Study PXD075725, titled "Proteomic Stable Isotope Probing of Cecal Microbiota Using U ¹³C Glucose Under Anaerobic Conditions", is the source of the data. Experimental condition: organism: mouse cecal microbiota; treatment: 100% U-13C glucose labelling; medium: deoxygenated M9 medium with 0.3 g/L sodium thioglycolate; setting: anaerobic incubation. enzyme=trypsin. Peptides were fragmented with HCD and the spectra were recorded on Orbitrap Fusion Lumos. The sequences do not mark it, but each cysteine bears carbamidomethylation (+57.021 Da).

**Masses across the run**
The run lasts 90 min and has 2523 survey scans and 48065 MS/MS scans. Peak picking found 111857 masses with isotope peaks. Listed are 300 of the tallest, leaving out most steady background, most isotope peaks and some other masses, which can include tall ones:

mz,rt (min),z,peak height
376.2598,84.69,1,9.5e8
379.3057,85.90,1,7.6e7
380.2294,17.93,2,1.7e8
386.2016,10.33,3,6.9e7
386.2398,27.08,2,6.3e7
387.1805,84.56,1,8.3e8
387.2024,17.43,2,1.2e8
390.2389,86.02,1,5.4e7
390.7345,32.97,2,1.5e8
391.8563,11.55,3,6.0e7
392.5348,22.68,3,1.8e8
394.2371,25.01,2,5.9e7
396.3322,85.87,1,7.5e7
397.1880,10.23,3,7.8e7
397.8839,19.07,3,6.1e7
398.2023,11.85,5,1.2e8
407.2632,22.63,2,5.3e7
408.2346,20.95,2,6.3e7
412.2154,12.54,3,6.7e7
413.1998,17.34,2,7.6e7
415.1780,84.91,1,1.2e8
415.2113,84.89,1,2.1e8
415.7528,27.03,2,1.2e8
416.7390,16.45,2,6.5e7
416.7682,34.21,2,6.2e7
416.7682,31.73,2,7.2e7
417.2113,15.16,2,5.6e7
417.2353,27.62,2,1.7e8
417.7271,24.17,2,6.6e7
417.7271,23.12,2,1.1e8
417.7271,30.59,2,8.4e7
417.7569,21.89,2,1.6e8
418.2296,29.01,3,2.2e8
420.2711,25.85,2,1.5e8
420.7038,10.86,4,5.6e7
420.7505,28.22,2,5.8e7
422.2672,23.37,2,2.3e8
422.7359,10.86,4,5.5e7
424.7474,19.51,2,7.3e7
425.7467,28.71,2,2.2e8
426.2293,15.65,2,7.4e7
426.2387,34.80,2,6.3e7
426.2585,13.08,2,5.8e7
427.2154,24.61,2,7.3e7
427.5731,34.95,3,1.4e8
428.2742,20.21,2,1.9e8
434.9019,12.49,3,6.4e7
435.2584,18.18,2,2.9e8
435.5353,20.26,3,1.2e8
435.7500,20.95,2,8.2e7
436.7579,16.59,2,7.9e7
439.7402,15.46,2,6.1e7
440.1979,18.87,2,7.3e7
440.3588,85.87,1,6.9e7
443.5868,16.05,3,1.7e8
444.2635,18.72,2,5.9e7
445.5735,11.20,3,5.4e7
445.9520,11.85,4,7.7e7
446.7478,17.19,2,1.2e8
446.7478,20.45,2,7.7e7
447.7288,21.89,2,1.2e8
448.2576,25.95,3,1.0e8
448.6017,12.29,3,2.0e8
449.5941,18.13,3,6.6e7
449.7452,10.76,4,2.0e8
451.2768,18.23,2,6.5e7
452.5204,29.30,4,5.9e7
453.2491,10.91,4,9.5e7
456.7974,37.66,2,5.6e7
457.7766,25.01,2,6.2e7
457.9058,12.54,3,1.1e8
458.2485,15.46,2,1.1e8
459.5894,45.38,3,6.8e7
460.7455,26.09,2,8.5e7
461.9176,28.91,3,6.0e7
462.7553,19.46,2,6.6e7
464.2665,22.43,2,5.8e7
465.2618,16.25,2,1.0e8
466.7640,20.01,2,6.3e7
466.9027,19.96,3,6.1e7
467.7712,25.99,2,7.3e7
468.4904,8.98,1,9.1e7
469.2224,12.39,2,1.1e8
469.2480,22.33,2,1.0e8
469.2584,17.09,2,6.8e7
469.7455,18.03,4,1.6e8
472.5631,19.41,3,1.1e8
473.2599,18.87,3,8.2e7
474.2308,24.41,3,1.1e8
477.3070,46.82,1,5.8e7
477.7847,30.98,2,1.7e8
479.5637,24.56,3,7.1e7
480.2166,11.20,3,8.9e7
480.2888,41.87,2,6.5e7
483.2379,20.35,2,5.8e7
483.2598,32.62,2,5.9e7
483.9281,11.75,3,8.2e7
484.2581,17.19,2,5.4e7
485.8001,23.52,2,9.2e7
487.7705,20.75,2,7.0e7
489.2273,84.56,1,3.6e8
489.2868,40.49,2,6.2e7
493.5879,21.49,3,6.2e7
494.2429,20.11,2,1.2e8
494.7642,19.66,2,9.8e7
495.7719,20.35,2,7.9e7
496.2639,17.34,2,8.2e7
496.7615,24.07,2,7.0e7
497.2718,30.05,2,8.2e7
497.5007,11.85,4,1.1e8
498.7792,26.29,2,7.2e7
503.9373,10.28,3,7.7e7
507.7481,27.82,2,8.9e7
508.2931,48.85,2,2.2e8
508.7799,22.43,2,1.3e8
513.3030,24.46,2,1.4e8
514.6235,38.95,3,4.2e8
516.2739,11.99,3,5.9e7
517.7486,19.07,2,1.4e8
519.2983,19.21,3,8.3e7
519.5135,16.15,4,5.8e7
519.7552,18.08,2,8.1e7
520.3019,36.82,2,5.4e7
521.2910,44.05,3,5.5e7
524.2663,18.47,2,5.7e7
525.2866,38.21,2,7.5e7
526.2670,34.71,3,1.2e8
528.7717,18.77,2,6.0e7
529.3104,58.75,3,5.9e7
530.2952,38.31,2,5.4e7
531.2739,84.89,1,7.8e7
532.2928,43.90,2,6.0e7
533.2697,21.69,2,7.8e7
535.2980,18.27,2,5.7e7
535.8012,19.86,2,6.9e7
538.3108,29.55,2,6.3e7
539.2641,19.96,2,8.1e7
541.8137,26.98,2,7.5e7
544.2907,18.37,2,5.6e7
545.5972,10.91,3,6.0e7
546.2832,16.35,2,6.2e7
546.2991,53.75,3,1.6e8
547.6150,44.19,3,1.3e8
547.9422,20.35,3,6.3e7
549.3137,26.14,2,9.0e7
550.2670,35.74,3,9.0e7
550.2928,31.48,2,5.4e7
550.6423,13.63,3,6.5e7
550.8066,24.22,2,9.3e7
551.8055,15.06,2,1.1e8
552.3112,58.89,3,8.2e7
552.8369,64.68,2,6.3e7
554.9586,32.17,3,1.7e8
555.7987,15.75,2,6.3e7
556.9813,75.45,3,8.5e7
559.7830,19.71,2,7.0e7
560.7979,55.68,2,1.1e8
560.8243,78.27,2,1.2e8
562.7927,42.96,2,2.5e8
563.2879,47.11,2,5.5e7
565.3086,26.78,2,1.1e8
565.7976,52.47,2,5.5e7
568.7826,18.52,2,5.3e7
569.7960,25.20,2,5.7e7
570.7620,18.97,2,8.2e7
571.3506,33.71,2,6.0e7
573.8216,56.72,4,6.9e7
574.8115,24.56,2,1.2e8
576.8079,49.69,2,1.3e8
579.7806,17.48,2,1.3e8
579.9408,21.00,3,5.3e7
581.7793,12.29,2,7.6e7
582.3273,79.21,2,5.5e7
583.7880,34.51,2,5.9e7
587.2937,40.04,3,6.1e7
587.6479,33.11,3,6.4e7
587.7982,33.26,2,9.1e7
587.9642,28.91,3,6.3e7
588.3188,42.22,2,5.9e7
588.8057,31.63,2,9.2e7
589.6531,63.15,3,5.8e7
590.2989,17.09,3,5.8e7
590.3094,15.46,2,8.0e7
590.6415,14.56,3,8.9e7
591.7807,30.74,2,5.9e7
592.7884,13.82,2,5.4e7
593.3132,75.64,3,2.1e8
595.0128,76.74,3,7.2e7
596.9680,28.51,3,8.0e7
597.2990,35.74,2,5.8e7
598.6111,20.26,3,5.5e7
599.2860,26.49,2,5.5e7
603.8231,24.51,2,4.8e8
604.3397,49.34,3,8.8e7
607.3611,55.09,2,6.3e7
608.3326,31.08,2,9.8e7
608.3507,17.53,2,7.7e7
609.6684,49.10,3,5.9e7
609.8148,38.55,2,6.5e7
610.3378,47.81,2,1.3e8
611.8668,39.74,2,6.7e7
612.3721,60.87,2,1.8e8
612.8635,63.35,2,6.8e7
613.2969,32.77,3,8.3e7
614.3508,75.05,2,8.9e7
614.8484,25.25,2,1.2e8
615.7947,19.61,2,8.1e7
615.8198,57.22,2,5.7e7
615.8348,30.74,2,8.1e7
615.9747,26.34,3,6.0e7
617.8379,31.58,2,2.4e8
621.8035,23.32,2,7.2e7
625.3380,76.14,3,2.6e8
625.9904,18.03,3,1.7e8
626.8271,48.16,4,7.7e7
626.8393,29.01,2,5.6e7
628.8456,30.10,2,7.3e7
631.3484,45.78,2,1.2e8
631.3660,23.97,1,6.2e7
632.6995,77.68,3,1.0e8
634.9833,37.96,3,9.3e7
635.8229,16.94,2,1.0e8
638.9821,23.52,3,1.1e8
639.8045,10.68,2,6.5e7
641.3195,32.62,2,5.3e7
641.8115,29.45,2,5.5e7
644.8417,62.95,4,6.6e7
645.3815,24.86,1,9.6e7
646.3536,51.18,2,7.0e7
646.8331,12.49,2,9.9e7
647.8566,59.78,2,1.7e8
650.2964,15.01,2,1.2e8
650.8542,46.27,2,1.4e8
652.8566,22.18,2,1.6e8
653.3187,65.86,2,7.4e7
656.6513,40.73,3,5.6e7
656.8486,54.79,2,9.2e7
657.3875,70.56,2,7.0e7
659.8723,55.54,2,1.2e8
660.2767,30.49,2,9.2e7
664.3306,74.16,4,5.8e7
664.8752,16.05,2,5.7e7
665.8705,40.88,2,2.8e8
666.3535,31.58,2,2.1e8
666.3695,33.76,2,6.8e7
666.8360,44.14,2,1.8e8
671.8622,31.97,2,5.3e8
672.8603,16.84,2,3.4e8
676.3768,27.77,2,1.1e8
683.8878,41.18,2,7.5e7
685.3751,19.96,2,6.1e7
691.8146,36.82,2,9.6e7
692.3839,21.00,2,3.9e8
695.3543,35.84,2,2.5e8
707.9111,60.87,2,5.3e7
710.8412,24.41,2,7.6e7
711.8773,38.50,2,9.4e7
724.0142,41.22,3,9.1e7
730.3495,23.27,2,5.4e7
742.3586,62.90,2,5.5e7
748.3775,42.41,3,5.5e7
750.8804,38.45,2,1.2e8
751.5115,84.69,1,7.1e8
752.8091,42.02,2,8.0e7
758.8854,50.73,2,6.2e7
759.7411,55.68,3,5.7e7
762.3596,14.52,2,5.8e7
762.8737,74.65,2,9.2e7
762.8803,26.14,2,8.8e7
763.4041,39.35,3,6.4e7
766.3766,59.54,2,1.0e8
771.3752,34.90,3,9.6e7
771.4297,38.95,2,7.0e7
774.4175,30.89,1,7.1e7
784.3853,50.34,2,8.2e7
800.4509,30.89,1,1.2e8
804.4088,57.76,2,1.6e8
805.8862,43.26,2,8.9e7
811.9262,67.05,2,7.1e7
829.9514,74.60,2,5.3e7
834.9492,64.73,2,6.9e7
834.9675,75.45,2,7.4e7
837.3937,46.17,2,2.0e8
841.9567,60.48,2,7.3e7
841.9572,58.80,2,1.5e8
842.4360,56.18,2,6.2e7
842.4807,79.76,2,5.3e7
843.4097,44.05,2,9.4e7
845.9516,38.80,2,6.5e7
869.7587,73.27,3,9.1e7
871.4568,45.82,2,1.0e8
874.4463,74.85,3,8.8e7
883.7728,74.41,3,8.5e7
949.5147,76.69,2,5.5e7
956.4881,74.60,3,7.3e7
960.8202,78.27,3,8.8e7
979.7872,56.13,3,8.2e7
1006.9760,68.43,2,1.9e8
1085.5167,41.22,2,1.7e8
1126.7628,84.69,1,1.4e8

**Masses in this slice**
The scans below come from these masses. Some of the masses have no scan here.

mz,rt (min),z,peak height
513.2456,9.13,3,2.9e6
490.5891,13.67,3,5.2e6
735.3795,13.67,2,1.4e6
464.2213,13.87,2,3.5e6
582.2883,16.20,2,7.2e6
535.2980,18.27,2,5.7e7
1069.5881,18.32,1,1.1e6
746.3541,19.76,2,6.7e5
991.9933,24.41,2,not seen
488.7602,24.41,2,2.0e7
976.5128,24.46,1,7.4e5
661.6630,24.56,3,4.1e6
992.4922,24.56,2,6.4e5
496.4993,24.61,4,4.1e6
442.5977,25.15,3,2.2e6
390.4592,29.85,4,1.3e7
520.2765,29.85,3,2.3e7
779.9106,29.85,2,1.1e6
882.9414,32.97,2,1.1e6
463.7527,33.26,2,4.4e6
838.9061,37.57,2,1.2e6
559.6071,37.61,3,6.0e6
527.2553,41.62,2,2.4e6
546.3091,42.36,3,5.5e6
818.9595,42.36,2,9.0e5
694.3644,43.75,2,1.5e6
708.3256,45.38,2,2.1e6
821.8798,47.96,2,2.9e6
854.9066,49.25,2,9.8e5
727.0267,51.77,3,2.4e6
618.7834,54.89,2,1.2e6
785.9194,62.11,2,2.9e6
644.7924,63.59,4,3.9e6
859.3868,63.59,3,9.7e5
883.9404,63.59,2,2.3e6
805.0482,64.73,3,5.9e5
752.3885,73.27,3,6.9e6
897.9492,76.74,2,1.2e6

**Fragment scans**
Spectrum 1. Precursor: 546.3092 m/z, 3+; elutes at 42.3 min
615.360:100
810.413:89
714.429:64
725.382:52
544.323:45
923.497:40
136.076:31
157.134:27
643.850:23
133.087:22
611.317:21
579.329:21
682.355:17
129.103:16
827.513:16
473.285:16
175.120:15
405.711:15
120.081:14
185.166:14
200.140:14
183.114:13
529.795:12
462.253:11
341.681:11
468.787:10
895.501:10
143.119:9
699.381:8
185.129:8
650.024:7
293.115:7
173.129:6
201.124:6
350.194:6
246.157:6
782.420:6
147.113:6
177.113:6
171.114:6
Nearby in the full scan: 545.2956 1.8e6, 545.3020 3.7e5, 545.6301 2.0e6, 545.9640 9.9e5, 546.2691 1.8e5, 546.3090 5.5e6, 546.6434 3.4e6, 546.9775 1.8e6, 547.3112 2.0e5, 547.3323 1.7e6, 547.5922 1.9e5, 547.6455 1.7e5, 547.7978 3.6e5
Labelled peaks:
175.120  y1
246.157  y2
473.285  y4
544.323  y5
615.360  y6
714.429  y7
827.513  y8
611.317  b5
682.355  b6
341.681  b6²⁺
810.413  b7
405.711  b7²⁺
923.497  b8
462.253  b8²⁺
782.420  a7
895.501  a8
143.119  int(VA-CO)
157.134  int(IA-CO)
171.114  int(VA)
185.129  int(IA)
Assignment: RPELDAQIVAANIAR
How sure: 99%

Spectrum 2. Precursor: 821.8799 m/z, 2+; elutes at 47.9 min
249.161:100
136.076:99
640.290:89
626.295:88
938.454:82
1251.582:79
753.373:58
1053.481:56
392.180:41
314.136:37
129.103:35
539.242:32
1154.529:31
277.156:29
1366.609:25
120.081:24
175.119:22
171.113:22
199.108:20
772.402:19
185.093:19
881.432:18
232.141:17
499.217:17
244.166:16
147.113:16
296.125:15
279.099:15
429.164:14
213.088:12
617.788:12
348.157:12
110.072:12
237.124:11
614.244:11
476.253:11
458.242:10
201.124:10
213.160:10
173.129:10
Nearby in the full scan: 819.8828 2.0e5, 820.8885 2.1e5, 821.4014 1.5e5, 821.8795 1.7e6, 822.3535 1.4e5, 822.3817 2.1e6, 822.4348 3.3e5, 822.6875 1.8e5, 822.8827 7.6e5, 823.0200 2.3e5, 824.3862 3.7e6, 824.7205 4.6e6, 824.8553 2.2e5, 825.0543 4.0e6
Labelled peaks: no ion series assigned
Assignment: no peptide assigned

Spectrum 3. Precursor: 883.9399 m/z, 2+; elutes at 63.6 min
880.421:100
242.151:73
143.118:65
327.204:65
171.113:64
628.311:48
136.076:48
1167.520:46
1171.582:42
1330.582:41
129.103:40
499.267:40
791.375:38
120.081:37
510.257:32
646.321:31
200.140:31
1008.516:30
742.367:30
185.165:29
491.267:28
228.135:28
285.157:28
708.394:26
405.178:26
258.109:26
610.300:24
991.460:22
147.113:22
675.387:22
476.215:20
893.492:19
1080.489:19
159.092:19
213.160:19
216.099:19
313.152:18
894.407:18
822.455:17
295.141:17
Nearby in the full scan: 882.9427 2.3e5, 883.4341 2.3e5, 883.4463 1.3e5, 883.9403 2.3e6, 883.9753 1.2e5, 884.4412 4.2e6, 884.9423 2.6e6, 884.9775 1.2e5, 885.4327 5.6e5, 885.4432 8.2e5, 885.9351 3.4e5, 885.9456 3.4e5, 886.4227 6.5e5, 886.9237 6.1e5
Labelled peaks:
510.257  y4
880.421  y7
171.113  b2
242.151  b3
646.321  b7
991.460  y8-NH3
628.311  b7-H2O
143.118  a2
258.109  int(GEA)
295.141  int(QPS-H2O)
313.152  int(QPS)
405.178  int(AFGE)
499.267  int(PSWK)
791.375  int(PSWKEY)
120.081  imm(F)
136.076  imm(Y)
159.092  imm(W)
Assignment: AVAFGEALQPSWKEYA
How sure: 85%

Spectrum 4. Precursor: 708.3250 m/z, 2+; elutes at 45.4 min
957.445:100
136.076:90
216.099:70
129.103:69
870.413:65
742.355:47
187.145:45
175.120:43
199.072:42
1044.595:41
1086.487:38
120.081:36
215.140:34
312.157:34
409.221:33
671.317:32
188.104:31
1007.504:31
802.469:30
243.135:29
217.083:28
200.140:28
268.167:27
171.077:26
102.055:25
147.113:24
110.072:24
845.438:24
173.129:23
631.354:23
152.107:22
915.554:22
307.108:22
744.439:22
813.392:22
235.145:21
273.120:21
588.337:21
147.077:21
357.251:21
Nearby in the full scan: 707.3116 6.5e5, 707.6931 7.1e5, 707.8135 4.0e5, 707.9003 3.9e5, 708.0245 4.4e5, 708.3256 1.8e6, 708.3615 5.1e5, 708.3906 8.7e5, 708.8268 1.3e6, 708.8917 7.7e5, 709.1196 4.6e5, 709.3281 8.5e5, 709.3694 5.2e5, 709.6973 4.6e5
Labelled peaks:
175.120  y1
409.221  y3
671.317  y5
742.355  y6
813.392  y7
870.413  y8
957.445  y9
1086.487  y10
217.083  b2
199.072  b2-H2O
312.157  b3-H2O
102.055  a1
120.081  imm(F)
Assignment: ESLESGAAFDSFR
How sure: 99%
Further peaks fit a co-eluting peptide: NTGVELTLSGSPIK (2+, m/z 708.39): y1 147.113, b2 216.099, b3 273.120, y3 357.251, y6 588.337, y8 802.469, y9 915.554, y10 1044.595

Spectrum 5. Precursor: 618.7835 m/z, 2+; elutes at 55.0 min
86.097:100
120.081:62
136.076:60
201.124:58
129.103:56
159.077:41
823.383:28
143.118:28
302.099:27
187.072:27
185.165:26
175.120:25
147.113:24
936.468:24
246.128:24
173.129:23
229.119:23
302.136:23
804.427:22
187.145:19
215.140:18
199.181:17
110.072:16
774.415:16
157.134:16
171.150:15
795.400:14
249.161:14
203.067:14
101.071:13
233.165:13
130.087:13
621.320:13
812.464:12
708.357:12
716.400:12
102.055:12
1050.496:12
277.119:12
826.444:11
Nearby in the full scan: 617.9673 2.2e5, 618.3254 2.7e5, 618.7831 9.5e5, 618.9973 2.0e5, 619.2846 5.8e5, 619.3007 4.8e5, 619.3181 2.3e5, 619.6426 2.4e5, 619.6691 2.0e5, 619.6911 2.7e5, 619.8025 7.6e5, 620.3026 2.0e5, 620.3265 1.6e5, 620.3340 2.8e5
Labelled peaks:
147.113  y1
804.427  y7
1050.496  y9
187.072  b2
302.099  b3
129.103  y1-H2O
130.087  y1-NH3
159.077  a2
86.097  imm(L/I)
Assignment: DADMDMLNAIK
How sure: 90%

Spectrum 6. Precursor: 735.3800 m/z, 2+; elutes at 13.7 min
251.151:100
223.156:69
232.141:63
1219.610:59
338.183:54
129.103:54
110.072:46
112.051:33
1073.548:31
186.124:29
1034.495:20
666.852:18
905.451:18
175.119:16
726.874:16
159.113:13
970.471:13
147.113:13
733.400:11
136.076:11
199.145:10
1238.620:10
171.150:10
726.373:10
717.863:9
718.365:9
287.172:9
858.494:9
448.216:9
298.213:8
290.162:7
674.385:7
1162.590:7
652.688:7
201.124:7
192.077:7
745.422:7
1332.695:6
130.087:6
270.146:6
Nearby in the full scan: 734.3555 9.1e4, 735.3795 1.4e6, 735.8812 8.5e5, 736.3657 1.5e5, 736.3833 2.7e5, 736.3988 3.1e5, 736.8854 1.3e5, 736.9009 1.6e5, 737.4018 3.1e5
Labelled peaks:
175.119  y1
232.141  y2
448.216  y4
674.385  y6
745.422  y7
905.451  y8
1034.495  y9
1162.590  y10
1219.610  y11
1332.695  y12
666.852  y12²⁺
251.151  b2
1238.620  b11
290.162  b3-H2O
223.156  a2
726.373  parent-H2O²⁺
726.874  parent-NH3²⁺
186.124  int(GK)
298.213  int(ALI)
110.072  imm(H)
Assignment: HLGKECALITDGR
How sure: 99%

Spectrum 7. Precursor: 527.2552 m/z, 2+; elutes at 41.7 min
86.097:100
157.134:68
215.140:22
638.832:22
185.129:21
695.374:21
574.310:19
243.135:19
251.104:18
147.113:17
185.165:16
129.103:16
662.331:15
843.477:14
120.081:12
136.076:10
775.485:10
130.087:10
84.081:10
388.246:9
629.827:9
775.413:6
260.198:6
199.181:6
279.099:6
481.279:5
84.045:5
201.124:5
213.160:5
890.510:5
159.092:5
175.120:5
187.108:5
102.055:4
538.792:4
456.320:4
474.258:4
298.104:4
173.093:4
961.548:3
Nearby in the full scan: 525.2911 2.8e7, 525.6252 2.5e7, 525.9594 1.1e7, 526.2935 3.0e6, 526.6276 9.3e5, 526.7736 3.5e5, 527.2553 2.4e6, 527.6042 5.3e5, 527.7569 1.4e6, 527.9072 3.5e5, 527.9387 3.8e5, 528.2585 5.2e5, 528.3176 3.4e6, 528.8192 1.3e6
Labelled peaks:
175.120  y1
662.331  y5
775.413  y6
279.099  b2
243.135  y4-NH3²⁺
251.104  a2
86.097  imm(L/I)
136.076  imm(Y)
Assignment: DYICDVIR
How sure: 90%

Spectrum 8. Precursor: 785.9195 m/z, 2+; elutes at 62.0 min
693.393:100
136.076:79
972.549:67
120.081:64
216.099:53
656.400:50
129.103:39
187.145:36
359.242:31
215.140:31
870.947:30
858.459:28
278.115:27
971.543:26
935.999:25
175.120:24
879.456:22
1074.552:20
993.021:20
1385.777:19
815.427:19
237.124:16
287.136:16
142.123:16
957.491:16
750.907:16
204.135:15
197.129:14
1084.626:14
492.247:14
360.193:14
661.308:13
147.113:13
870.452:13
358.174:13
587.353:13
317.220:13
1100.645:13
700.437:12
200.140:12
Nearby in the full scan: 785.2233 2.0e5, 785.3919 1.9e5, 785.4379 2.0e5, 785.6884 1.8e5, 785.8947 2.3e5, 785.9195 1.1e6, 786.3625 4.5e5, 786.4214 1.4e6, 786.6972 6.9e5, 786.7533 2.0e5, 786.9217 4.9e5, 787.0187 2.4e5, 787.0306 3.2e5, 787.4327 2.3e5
Labelled peaks:
147.113  y1
204.135  y2
317.220  y3
656.400  y6
858.459  y8
971.543  y9
1084.626  y10
216.099  b2
287.136  b3
358.174  b4
129.103  y1-H2O
Assignment: NTAAELLSDPELLGK
How sure: 99%

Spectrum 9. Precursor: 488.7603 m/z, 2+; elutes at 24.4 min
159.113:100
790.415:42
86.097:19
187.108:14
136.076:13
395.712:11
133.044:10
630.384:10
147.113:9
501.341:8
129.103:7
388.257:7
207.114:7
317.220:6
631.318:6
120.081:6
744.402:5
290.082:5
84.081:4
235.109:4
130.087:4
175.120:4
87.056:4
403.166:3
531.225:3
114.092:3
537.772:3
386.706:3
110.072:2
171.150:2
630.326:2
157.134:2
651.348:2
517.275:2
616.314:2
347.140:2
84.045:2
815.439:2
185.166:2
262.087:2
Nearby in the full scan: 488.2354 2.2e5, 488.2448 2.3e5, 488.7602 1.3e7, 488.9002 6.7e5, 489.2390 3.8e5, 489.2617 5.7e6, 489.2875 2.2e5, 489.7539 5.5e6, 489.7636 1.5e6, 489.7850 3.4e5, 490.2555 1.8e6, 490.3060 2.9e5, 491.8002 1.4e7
Labelled peaks:
147.113  y1
317.220  y3
388.257  y4
501.341  y5
630.384  y6
790.415  y7
395.712  y7²⁺
187.108  b2
347.140  b3
129.103  y1-H2O
130.087  y1-NH3
386.706  y7-H2O²⁺
159.113  a2
262.087  int(CE-CO)
290.082  int(CE)
403.166  int(CEL)
84.045  imm(E-H2O)
84.081  imm(K-NH3)
86.097  imm(L/I)
133.044  imm(C(cam))
Assignment: SVCELAGIK
How sure: 99%
Further peaks fit a co-eluting peptide: YAINLNDR (2+, m/z 489.75): y1 175.120, b2 235.109, y4 517.275, y5 631.318, y6 744.402, y7 815.439

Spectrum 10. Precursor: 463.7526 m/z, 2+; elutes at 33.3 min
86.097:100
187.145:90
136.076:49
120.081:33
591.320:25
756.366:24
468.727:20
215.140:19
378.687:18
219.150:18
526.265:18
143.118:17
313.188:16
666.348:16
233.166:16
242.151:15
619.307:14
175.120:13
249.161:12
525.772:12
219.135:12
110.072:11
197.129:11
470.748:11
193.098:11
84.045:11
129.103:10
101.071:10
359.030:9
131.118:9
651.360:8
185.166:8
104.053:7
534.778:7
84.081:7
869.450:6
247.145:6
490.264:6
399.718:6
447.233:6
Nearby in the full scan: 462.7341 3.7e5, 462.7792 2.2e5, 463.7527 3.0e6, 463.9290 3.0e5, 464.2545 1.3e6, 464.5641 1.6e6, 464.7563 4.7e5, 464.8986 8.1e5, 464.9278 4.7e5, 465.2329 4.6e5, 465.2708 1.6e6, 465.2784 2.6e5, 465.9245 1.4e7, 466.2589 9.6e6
Labelled peaks:
666.348  y6
651.360  b6
129.103  y1-H2O
233.166  a2
84.045  imm(E-H2O)
84.081  imm(K-NH3)
86.097  imm(L/I)
120.081  imm(F)
136.076  imm(Y)
Assignment: LFYAVGEK
How sure: 25%
Other contenders: IFIEYNK (15%)
The fragments do not clearly separate these candidates.

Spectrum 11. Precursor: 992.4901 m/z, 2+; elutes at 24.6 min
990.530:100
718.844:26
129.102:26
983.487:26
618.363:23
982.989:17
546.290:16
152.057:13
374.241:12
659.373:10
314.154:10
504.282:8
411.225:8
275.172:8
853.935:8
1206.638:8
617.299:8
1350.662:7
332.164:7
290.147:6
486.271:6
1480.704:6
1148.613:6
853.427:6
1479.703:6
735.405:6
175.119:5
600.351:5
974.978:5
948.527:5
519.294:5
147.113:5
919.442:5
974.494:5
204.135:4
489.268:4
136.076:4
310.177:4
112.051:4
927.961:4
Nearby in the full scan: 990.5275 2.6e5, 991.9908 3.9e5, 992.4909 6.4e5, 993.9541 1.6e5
Labelled peaks:
147.113  y1
310.177  y2
411.225  y3
735.405  y6
948.527  y8
1350.662  y11
1479.703  y12
853.935  y14²⁺
504.282  b4
129.102  y1-H2O
486.271  b4-H2O
982.989  parent-H2O²⁺
983.487  parent-NH3²⁺
136.076  imm(Y)
1480.704  y12 iso1
Assignment: EFKVECNQGRPQVTYK picked at isotope +1
How sure: 99%

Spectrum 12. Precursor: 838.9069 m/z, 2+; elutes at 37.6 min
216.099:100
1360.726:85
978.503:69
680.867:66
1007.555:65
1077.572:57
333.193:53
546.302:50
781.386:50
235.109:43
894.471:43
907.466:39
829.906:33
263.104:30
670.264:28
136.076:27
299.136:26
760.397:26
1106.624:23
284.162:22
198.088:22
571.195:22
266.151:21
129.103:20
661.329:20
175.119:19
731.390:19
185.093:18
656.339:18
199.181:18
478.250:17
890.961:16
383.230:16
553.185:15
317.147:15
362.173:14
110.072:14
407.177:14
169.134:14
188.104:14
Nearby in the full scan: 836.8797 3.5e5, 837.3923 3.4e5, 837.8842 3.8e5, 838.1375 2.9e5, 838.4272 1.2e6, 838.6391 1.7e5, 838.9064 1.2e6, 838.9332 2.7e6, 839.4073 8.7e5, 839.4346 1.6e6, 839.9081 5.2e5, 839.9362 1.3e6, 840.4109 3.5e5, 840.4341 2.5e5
Labelled peaks:
175.119  y1
781.386  y7
894.471  y8
1007.555  y9
1106.624  y10
571.195  b5
670.264  b6
553.185  b5-H2O
829.906  parent-H2O²⁺
110.072  imm(H)
136.076  imm(Y)
Assignment: ESGCHVIIGLYEGSR
How sure: 90%
Further peaks fit a co-eluting peptide: NTTPSVVAFVDGGERK (2+, m/z 838.93): b2 216.099, b3 317.147, y5 546.302, y6 661.329, y7 760.397, y8 907.466, y9 978.503, y10 1077.572, y13 1360.726

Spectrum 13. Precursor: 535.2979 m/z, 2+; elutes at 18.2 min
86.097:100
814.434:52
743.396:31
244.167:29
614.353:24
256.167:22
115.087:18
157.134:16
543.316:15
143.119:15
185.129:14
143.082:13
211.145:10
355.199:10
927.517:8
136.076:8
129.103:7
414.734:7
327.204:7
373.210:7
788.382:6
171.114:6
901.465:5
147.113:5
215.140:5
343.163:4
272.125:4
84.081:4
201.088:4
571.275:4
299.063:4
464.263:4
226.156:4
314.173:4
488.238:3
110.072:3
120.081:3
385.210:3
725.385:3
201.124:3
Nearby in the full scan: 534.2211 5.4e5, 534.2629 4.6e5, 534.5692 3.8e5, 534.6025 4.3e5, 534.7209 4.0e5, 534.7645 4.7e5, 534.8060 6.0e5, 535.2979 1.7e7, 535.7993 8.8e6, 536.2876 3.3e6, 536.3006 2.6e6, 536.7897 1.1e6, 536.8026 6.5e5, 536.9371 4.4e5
Labelled peaks:
147.113  y1
244.167  y2
373.210  y3
543.316  y5
614.353  y6
743.396  y7
814.434  y8
927.517  y9
464.263  y9²⁺
143.082  b2
256.167  b3
327.204  b4
129.103  y1-H2O
226.156  y2-H2O
355.199  y3-H2O
725.385  y7-H2O
115.087  a2
143.119  int(GI-CO)
157.134  int(AI-CO)
171.114  int(GI)
185.129  int(AI)
201.088  int(AE)
272.125  int(AEA)
314.173  int(IAE)
385.210  int(AIAE)
84.081  imm(K-NH3)
86.097  imm(L/I)
Assignment: AAIAEAGIEPK
How sure: 99%

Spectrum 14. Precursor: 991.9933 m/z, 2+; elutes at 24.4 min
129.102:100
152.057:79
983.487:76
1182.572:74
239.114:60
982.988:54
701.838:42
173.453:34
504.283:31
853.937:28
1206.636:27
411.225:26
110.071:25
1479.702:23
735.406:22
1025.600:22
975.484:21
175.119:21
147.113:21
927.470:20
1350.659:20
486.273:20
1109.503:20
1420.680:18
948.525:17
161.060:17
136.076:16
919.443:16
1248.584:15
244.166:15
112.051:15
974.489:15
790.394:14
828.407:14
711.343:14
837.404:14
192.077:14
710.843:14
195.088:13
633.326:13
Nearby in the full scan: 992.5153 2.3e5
Labelled peaks:
147.113  y1
411.225  y3
735.406  y6
948.525  y8
1350.659  y11
1479.702  y12
853.937  y14²⁺
927.470  y15²⁺
504.283  b4
633.326  b5
1248.584  b10
837.404  b14²⁺
129.102  y1-H2O
486.273  b4-H2O
828.407  b14-H2O²⁺
982.988  parent-H2O²⁺
983.487  parent-NH3²⁺
136.076  imm(Y)
Assignment: EFKVECNQGRPQVTYK
How sure: 99%

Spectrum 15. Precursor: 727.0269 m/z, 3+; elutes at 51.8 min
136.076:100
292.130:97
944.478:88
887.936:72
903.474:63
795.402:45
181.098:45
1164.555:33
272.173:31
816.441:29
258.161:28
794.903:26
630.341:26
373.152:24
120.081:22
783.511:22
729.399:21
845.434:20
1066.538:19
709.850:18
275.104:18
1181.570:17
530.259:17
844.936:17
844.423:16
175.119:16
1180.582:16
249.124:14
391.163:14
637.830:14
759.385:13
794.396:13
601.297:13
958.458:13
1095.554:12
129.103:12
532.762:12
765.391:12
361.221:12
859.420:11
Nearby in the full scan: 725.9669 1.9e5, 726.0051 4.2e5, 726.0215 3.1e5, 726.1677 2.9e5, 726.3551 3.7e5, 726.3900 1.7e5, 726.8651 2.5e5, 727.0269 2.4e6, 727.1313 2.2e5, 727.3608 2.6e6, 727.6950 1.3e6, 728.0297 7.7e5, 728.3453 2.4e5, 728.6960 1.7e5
Labelled peaks: no ion series assigned
Assignment: no confident match

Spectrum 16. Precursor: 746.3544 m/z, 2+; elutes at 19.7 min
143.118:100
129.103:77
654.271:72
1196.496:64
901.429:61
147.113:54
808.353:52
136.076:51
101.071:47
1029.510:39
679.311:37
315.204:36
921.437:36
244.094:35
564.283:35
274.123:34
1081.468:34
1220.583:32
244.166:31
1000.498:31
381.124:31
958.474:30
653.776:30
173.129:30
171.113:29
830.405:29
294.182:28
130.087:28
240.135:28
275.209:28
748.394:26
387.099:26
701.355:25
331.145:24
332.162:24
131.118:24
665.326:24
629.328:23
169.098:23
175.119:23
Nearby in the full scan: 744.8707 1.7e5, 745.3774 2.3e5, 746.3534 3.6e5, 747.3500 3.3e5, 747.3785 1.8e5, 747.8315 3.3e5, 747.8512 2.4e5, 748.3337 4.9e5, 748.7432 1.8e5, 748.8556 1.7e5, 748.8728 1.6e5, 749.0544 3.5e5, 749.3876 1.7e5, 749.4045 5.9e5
Labelled peaks:
175.119  y1
958.474  y8
1029.510  y9
332.162  b3
101.071  imm(Q)
136.076  imm(Y)
Assignment: YPAMAQENNIQGR
How sure: 90%

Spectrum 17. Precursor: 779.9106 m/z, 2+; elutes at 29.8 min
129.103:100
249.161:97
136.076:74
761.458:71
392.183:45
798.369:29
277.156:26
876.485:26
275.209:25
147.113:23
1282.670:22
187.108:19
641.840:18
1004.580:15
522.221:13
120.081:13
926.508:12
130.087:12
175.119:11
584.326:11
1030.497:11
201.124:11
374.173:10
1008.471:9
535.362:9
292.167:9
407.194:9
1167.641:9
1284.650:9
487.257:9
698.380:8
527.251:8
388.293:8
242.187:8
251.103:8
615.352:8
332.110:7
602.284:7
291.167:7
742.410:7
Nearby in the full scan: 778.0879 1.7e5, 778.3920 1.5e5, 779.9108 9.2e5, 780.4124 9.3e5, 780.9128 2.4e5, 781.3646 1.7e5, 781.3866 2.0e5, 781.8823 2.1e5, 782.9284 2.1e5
Labelled peaks:
147.113  y1
275.209  y2
388.293  y3
535.362  y4
761.458  y6
876.485  y7
1004.580  y8
1167.641  y9
584.326  y9²⁺
1282.670  y10
641.840  y10²⁺
698.380  y11²⁺
277.156  b2
392.183  b3
798.369  b6
129.103  y1-H2O
130.087  y1-NH3
374.173  b3-H2O
249.161  a2
242.187  int(LK)
292.167  int(YK)
407.194  int(DYK)
487.257  int(PEFL)
522.221  int(DYKD)
615.352  int(PEFLK)
120.081  imm(F)
136.076  imm(Y)
Assignment: YIDYKDPEFLKK
How sure: 99%

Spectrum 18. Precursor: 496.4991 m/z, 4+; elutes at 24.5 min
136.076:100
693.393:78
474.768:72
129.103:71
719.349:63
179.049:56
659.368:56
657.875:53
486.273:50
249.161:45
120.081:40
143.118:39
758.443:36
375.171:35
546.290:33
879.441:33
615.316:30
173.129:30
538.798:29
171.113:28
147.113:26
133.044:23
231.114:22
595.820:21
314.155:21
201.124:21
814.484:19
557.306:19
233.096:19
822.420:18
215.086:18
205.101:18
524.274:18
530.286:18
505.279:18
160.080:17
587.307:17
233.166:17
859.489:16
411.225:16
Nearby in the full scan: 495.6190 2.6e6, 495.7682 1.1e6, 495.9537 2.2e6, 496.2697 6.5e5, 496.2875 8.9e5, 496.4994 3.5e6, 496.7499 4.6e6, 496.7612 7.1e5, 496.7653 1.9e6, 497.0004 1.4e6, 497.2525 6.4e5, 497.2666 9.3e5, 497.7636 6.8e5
Labelled peaks:
147.113  y1
411.225  y3
474.768  y8²⁺
538.798  y9²⁺
595.820  y10²⁺
129.103  y1-H2O
530.286  y9-NH3²⁺
587.307  y10-NH3²⁺
486.273  b4-H2O
615.316  b5-H2O
120.081  imm(F)
133.044  imm(C(cam))
136.076  imm(Y)
Assignment: EFKVECNQGRPQVTYK
How sure: 90%

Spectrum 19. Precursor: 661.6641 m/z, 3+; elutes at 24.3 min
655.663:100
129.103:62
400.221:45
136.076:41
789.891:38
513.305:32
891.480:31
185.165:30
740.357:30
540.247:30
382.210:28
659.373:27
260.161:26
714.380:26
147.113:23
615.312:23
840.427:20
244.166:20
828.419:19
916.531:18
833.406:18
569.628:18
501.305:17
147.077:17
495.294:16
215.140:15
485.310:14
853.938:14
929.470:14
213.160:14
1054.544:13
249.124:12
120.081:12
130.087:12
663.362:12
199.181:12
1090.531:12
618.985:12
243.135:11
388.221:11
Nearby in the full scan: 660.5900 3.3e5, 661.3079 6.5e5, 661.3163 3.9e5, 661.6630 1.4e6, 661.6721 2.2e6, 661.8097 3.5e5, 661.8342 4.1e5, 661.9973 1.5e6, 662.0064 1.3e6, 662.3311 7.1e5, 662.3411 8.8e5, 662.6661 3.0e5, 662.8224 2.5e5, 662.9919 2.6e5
Labelled peaks:
147.113  y1
740.357  y12²⁺
789.891  y13²⁺
853.938  y14²⁺
569.628  y14³⁺
129.103  y1-H2O
130.087  y1-NH3
147.077  y2-NH3²⁺
615.312  b5-H2O
249.124  a2
655.663  parent-H2O³⁺
120.081  imm(F)
136.076  imm(Y)
Assignment: EFKVECNQGRPQVTYK
How sure: 90%
Further peaks fit a co-eluting peptide: SREELVNTYDESLKTAK (3+, m/z 661.67): b6 714.380, b7 828.419, y8 891.480, b8 929.470, y9 1054.544

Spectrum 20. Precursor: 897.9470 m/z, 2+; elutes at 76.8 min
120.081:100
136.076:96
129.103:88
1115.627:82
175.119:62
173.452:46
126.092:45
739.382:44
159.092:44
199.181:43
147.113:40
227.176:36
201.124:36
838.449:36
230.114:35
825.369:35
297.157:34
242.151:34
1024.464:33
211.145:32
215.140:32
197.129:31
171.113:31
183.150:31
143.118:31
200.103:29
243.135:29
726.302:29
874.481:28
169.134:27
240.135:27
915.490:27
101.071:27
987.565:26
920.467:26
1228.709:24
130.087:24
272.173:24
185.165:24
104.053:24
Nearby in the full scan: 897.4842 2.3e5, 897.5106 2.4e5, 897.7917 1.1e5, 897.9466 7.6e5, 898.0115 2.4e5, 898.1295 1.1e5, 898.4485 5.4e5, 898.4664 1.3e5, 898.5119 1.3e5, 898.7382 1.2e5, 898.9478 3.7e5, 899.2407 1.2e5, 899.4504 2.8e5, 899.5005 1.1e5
Labelled peaks:
175.119  y1
874.481  y7
987.565  y8
1115.627  y10
1228.709  y11
242.151  int(ALG)
104.053  imm(M)
136.076  imm(Y)
Assignment: GYDCALGAIEMINLVR
How sure: 90%

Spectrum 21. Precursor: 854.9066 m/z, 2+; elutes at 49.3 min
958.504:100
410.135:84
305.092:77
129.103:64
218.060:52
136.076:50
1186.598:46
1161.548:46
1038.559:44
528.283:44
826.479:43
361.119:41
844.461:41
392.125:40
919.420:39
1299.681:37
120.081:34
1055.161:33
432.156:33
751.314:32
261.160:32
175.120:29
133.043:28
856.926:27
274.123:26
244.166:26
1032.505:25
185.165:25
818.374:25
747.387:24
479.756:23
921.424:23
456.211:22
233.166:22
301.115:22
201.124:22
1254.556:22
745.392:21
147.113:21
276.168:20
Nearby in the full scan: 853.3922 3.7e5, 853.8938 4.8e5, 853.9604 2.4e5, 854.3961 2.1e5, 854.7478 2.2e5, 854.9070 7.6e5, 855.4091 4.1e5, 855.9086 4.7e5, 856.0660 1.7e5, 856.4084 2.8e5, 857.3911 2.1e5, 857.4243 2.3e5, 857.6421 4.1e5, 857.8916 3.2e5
Labelled peaks:
410.135  y4
751.314  y7
745.392  b7
844.461  b8
958.504  b9
479.756  b9²⁺
528.283  b10²⁺
1186.598  b11
1299.681  b12
392.125  y4-H2O
305.092  int(CGS)
133.043  imm(C(cam))
Assignment: KATLAMEVNPMICGSS
How sure: 90%

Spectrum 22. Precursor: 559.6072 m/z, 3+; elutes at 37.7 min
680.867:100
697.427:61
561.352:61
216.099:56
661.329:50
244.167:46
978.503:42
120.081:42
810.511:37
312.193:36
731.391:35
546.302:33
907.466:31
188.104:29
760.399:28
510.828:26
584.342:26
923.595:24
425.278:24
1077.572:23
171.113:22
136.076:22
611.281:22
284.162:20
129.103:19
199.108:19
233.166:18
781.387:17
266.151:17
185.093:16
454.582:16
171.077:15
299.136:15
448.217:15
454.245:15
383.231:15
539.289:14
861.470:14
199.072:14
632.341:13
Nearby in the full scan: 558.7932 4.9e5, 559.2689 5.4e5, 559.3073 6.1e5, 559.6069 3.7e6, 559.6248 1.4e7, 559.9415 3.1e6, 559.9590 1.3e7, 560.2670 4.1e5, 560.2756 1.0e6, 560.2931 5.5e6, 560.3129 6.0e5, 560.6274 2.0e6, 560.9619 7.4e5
Labelled peaks:
448.217  y4
611.281  y5
781.387  y7
216.099  y4-NH3²⁺
199.072  b2-H2O
136.076  imm(Y)
Assignment: ESGCHVIIGLYEGSR
How sure: 60%
Further peaks fit a co-eluting peptide: NTTPSVVAFVDGGERK (3+, m/z 559.62): y5 546.302, y6 661.329, y7 760.399, y8 907.466, y9 978.503, y10 1077.572

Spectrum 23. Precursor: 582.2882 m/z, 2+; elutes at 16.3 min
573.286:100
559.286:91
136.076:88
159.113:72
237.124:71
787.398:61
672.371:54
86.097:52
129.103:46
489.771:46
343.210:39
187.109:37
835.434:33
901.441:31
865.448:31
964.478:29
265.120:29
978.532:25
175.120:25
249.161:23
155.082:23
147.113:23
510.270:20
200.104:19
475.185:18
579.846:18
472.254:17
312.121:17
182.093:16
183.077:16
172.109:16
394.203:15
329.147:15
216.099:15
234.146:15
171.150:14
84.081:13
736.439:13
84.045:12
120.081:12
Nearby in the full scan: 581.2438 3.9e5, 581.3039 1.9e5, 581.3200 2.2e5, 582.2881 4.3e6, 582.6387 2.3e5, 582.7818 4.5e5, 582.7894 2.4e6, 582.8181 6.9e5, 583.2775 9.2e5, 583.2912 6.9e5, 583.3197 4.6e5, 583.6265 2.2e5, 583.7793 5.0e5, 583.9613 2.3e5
Labelled peaks:
175.120  y1
343.210  y3
472.254  y4
559.286  y5
672.371  y6
835.434  y7
964.478  y8
200.104  b2
329.147  b3
182.093  b2-H2O
183.077  b2-NH3
312.121  b3-NH3
475.185  b4-NH3
172.109  a2
573.286  parent-H2O²⁺
84.045  imm(E-H2O)
86.097  imm(L/I)
136.076  imm(Y)
Assignment: QAEYLSEPAR
How sure: 99%

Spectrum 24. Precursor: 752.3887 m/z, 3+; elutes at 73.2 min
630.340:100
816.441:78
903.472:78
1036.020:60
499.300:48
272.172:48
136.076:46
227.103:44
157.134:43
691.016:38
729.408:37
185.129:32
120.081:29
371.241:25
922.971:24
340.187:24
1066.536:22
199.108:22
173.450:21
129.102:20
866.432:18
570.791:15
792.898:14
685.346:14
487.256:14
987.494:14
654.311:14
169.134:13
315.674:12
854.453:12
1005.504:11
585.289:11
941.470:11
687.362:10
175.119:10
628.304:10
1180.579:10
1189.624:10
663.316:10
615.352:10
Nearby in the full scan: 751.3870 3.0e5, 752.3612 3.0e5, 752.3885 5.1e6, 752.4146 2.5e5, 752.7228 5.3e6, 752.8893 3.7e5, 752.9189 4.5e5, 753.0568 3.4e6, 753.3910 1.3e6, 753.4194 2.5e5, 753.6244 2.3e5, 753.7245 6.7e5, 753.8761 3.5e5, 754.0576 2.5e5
Labelled peaks:
175.119  y1
272.172  y2
371.241  y3
499.300  y4
630.340  y5
315.674  y5²⁺
729.408  y6
816.441  y7
903.472  y8
1066.536  y9
1180.579  y10
792.898  y13²⁺
866.432  y14²⁺
922.971  y15²⁺
987.494  y16²⁺
1036.020  y17²⁺
691.016  y17³⁺
185.129  b2
1189.624  b10
157.134  a2
199.108  int(PE-CO)
227.103  int(PE)
340.187  int(PEL)
487.256  int(PELF)
615.352  int(PELFK)
120.081  imm(F)
136.076  imm(Y)
Assignment: IAPELFKEFNYSSVMQVPR
How sure: 99%

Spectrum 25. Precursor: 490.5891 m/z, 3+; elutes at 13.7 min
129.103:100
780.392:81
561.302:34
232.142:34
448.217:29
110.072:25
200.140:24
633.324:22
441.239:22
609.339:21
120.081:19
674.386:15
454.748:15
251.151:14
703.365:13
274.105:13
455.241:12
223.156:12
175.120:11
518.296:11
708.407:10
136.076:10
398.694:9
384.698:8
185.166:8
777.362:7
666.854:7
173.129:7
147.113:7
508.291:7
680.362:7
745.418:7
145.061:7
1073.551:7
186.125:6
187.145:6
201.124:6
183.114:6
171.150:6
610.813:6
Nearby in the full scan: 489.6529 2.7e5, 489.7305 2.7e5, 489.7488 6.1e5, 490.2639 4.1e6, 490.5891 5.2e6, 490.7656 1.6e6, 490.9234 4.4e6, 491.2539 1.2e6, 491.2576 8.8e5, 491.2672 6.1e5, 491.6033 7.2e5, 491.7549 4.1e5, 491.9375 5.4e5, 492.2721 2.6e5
Same neutral mass as scan 6, at another charge and at about the same time. Recurring here: scan 6's b2, y1, y2, y4, y6, y7 and y12²⁺.
Labelled peaks:
175.120  y1
232.142  y2
448.217  y4
561.302  y5
674.386  y6
745.418  y7
666.854  y12²⁺
251.151  b2
398.694  b7²⁺
455.241  b8²⁺
610.813  b11-H2O²⁺
223.156  a2
274.105  int(TDG)
110.072  imm(H)
Assignment: HLGKECALITDGR
How sure: 99%

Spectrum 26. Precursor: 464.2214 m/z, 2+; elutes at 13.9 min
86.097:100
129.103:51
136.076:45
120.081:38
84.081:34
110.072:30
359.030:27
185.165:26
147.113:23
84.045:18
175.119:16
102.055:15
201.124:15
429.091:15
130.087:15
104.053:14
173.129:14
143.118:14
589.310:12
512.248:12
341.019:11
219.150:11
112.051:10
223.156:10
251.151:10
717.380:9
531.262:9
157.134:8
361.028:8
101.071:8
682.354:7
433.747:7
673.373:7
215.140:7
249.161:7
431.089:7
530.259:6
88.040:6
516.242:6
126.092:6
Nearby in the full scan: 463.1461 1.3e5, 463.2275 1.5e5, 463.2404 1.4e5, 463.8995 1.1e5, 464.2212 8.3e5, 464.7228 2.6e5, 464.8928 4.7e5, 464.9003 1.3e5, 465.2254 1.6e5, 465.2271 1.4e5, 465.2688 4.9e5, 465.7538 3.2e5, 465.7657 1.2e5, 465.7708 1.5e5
Labelled peaks:
175.119  y1
512.248  y4
682.354  y6
86.097  imm(L/I)
104.053  imm(M)
136.076  imm(Y)
Assignment: MNGISYSR
How sure: 90%

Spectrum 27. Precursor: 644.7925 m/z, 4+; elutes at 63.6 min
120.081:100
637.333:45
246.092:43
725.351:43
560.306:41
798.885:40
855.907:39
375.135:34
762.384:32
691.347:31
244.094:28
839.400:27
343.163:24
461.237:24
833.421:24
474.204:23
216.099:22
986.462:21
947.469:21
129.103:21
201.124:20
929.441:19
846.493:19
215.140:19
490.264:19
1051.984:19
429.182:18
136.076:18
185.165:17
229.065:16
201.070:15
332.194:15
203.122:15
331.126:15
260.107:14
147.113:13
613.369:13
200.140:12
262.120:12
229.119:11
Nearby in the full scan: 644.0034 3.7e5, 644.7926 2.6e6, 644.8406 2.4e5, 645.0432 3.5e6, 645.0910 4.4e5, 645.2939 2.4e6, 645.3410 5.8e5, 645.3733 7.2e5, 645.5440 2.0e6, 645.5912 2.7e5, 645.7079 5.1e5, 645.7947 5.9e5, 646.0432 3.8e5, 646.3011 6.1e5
Labelled peaks:
147.113  y1
332.194  y3
461.237  y4
560.306  y5
691.347  y6
762.384  y7
833.421  y8
725.351  y14²⁺
798.885  y15²⁺
855.907  y16²⁺
929.441  y17²⁺
986.462  y18²⁺
1051.984  y19²⁺
246.092  b2
375.135  b3
474.204  b4
129.103  y1-H2O
200.140  y2-H2O
201.124  y2-NH3
229.065  b2-NH3
216.099  int(NE-CO)
229.119  int(EV)
244.094  int(NE)
262.120  int(NF)
343.163  int(NEV)
120.081  imm(F)
Assignment: MNEVMNFNFGGHHDLAAMVENAK
How sure: 99%

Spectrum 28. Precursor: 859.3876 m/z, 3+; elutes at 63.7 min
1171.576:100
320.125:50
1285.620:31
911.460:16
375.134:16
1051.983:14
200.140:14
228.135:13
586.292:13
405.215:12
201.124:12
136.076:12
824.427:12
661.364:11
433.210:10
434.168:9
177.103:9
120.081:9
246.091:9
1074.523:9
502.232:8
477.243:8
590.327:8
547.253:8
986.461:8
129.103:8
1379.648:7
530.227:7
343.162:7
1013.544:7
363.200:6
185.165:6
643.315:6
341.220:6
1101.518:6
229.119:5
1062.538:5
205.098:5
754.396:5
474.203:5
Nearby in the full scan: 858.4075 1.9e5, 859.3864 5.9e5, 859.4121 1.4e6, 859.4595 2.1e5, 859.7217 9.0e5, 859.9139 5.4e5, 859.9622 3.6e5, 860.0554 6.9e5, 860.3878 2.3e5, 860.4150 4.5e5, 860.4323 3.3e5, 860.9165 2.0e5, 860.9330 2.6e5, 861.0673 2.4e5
Same neutral mass as scan 27, at another charge and at about the same time. Shared peaks include scan 27's b2, b3, b4, y18²⁺ and y19²⁺.
Labelled peaks:
986.461  y18²⁺
1051.983  y19²⁺
1101.518  y20²⁺
246.091  b2
375.134  b3
474.203  b4
129.103  y1-H2O
200.140  y2-H2O
201.124  y2-NH3
120.081  imm(F)
Assignment: MNEVMNFNFGGHHDLAAMVENAK
How sure: 60%
Further peaks fit a co-eluting peptide: GFDINPYSYALNTSR (2+, m/z 859.41): b2 205.098, b3 320.125, y3 363.200, b4 433.210, y4 477.243, b5 547.253, y5 590.327, y6 661.364, y7 824.427, y8 911.460, y9 1074.523, y10 1171.576, y11 1285.620

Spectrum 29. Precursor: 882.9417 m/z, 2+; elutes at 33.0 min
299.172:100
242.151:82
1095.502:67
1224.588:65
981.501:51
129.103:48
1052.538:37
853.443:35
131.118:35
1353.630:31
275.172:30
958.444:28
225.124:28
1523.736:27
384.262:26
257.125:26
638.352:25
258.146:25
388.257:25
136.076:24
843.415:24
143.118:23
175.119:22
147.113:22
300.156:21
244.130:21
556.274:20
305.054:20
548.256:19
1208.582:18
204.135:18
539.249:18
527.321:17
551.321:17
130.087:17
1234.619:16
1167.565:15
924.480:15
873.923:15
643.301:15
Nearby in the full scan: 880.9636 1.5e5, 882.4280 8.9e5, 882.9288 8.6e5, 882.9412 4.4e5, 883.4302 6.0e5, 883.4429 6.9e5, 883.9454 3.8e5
Labelled peaks:
147.113  y1
275.172  y2
388.257  y3
551.321  y4
638.352  y5
853.443  y7
924.480  y8
981.501  y9
1052.538  y10
1167.565  y11
1224.588  y12
1353.630  y13
1523.736  y15
242.151  b2
299.172  b3
129.103  y1-H2O
130.087  y1-NH3
258.146  y2-NH3
225.124  b2-NH3
300.156  int(GLE)
136.076  imm(Y)
Assignment: LQGLEGDAGASQSYIQK
How sure: 99%
Further peaks fit a co-eluting peptide: AANLDAIHDTVHEMAR (2+, m/z 882.43): y1 175.119, b3 257.125, b6 556.274, y5 643.301, y7 843.415, y8 958.444, y9 1095.502, y10 1208.582

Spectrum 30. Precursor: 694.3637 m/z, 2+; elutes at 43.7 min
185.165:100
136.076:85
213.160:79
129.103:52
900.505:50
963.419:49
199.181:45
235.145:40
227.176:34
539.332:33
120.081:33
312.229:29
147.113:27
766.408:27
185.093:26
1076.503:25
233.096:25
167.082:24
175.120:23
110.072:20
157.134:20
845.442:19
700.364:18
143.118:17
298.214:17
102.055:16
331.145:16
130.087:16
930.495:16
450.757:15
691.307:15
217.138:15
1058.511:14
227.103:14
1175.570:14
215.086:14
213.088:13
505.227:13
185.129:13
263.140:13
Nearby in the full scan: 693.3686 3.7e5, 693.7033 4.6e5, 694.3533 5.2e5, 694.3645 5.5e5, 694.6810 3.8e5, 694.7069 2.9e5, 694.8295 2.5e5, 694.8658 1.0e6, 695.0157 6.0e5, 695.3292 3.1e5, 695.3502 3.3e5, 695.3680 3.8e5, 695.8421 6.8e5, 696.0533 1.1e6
Labelled peaks:
147.113  y1
505.227  y5
691.307  y6
963.419  y9
1076.503  y10
1175.570  y11
213.160  b2
312.229  b3
129.103  y1-H2O
130.087  y1-NH3
185.165  a2
102.055  imm(E)
Assignment: LVVIGSQWGDEGK
How sure: 99%

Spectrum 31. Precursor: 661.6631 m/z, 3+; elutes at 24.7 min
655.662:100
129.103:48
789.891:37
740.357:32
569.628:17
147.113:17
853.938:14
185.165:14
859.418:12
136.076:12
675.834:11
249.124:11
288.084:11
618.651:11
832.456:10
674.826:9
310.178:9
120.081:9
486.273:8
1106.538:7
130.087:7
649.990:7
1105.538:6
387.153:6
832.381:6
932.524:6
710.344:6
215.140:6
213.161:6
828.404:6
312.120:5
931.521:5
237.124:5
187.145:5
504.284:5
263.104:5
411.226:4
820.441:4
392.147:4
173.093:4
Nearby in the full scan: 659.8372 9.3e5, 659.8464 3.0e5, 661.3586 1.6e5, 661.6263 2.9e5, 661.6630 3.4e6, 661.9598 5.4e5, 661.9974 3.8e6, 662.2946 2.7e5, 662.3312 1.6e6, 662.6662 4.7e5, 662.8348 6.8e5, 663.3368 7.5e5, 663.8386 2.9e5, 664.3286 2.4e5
Same precursor as scan 19 and at about the same time. Shared peaks include that scan's y1, y12²⁺, y13²⁺, y14²⁺ and y14³⁺.
Labelled peaks:
147.113  y1
310.178  y2
411.226  y3
675.834  y11²⁺
740.357  y12²⁺
789.891  y13²⁺
853.938  y14²⁺
569.628  y14³⁺
618.651  y15³⁺
504.284  b4
129.103  y1-H2O
130.087  y1-NH3
486.273  b4-H2O
828.404  b14-H2O²⁺
249.124  a2
655.662  parent-H2O³⁺
120.081  imm(F)
136.076  imm(Y)
Assignment: EFKVECNQGRPQVTYK
How sure: 90%

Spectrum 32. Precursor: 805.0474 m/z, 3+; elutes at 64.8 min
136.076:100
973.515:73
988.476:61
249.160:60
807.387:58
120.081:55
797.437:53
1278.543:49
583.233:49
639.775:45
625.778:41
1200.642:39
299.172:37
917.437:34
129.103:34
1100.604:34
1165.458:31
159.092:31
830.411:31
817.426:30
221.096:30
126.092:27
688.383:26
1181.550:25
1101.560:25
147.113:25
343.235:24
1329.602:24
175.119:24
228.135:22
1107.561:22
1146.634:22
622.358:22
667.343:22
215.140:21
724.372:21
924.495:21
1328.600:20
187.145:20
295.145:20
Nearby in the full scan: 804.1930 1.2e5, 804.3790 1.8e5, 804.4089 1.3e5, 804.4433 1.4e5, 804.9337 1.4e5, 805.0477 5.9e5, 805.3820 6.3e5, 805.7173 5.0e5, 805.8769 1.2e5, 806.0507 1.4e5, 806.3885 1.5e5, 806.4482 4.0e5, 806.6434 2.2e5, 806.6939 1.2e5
Labelled peaks:
175.119  y1
667.343  y5
830.411  y6
917.437  y7
988.476  y8
1101.560  y9
136.076  imm(Y)
Assignment: NKDVYNEAYSQIASYYISER
How sure: 90%

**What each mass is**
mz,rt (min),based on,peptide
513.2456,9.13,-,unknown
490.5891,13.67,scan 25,HLGKECALITDGR
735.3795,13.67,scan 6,HLGKECALITDGR
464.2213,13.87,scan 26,MNGISYSR
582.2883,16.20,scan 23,QAEYLSEPAR
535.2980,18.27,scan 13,AAIAEAGIEPK
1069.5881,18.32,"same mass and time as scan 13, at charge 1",AAIAEAGIEPK
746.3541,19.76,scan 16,YPAMAQENNIQGR
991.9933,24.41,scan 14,EFKVECNQGRPQVTYK
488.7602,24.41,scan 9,SVCELAGIK
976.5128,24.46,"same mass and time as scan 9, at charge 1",SVCELAGIK
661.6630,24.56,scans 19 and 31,EFKVECNQGRPQVTYK
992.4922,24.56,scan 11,EFKVECNQGRPQVTYK picked at isotope +1
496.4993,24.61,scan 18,EFKVECNQGRPQVTYK
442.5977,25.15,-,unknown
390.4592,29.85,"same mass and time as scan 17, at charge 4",YIDYKDPEFLKK
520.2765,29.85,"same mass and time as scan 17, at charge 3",YIDYKDPEFLKK
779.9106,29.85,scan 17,YIDYKDPEFLKK
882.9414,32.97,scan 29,LQGLEGDAGASQSYIQK
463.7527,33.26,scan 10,LFYAVGEK (only a guess)
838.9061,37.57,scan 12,ESGCHVIIGLYEGSR
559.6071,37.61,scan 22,ESGCHVIIGLYEGSR (uncertain)
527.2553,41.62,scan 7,DYICDVIR
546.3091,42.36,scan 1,RPELDAQIVAANIAR
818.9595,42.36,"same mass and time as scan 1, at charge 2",RPELDAQIVAANIAR
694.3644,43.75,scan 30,LVVIGSQWGDEGK
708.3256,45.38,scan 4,ESLESGAAFDSFR
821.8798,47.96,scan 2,unknown
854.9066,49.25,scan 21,KATLAMEVNPMICGSS
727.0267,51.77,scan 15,unknown
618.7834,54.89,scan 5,DADMDMLNAIK
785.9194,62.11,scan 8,NTAAELLSDPELLGK
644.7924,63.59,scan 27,MNEVMNFNFGGHHDLAAMVENAK
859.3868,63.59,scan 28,MNEVMNFNFGGHHDLAAMVENAK (uncertain)
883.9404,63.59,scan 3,AVAFGEALQPSWKEYA
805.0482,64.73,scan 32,NKDVYNEAYSQIASYYISER
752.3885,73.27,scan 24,IAPELFKEFNYSSVMQVPR
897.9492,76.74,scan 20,GYDCALGAIEMINLVR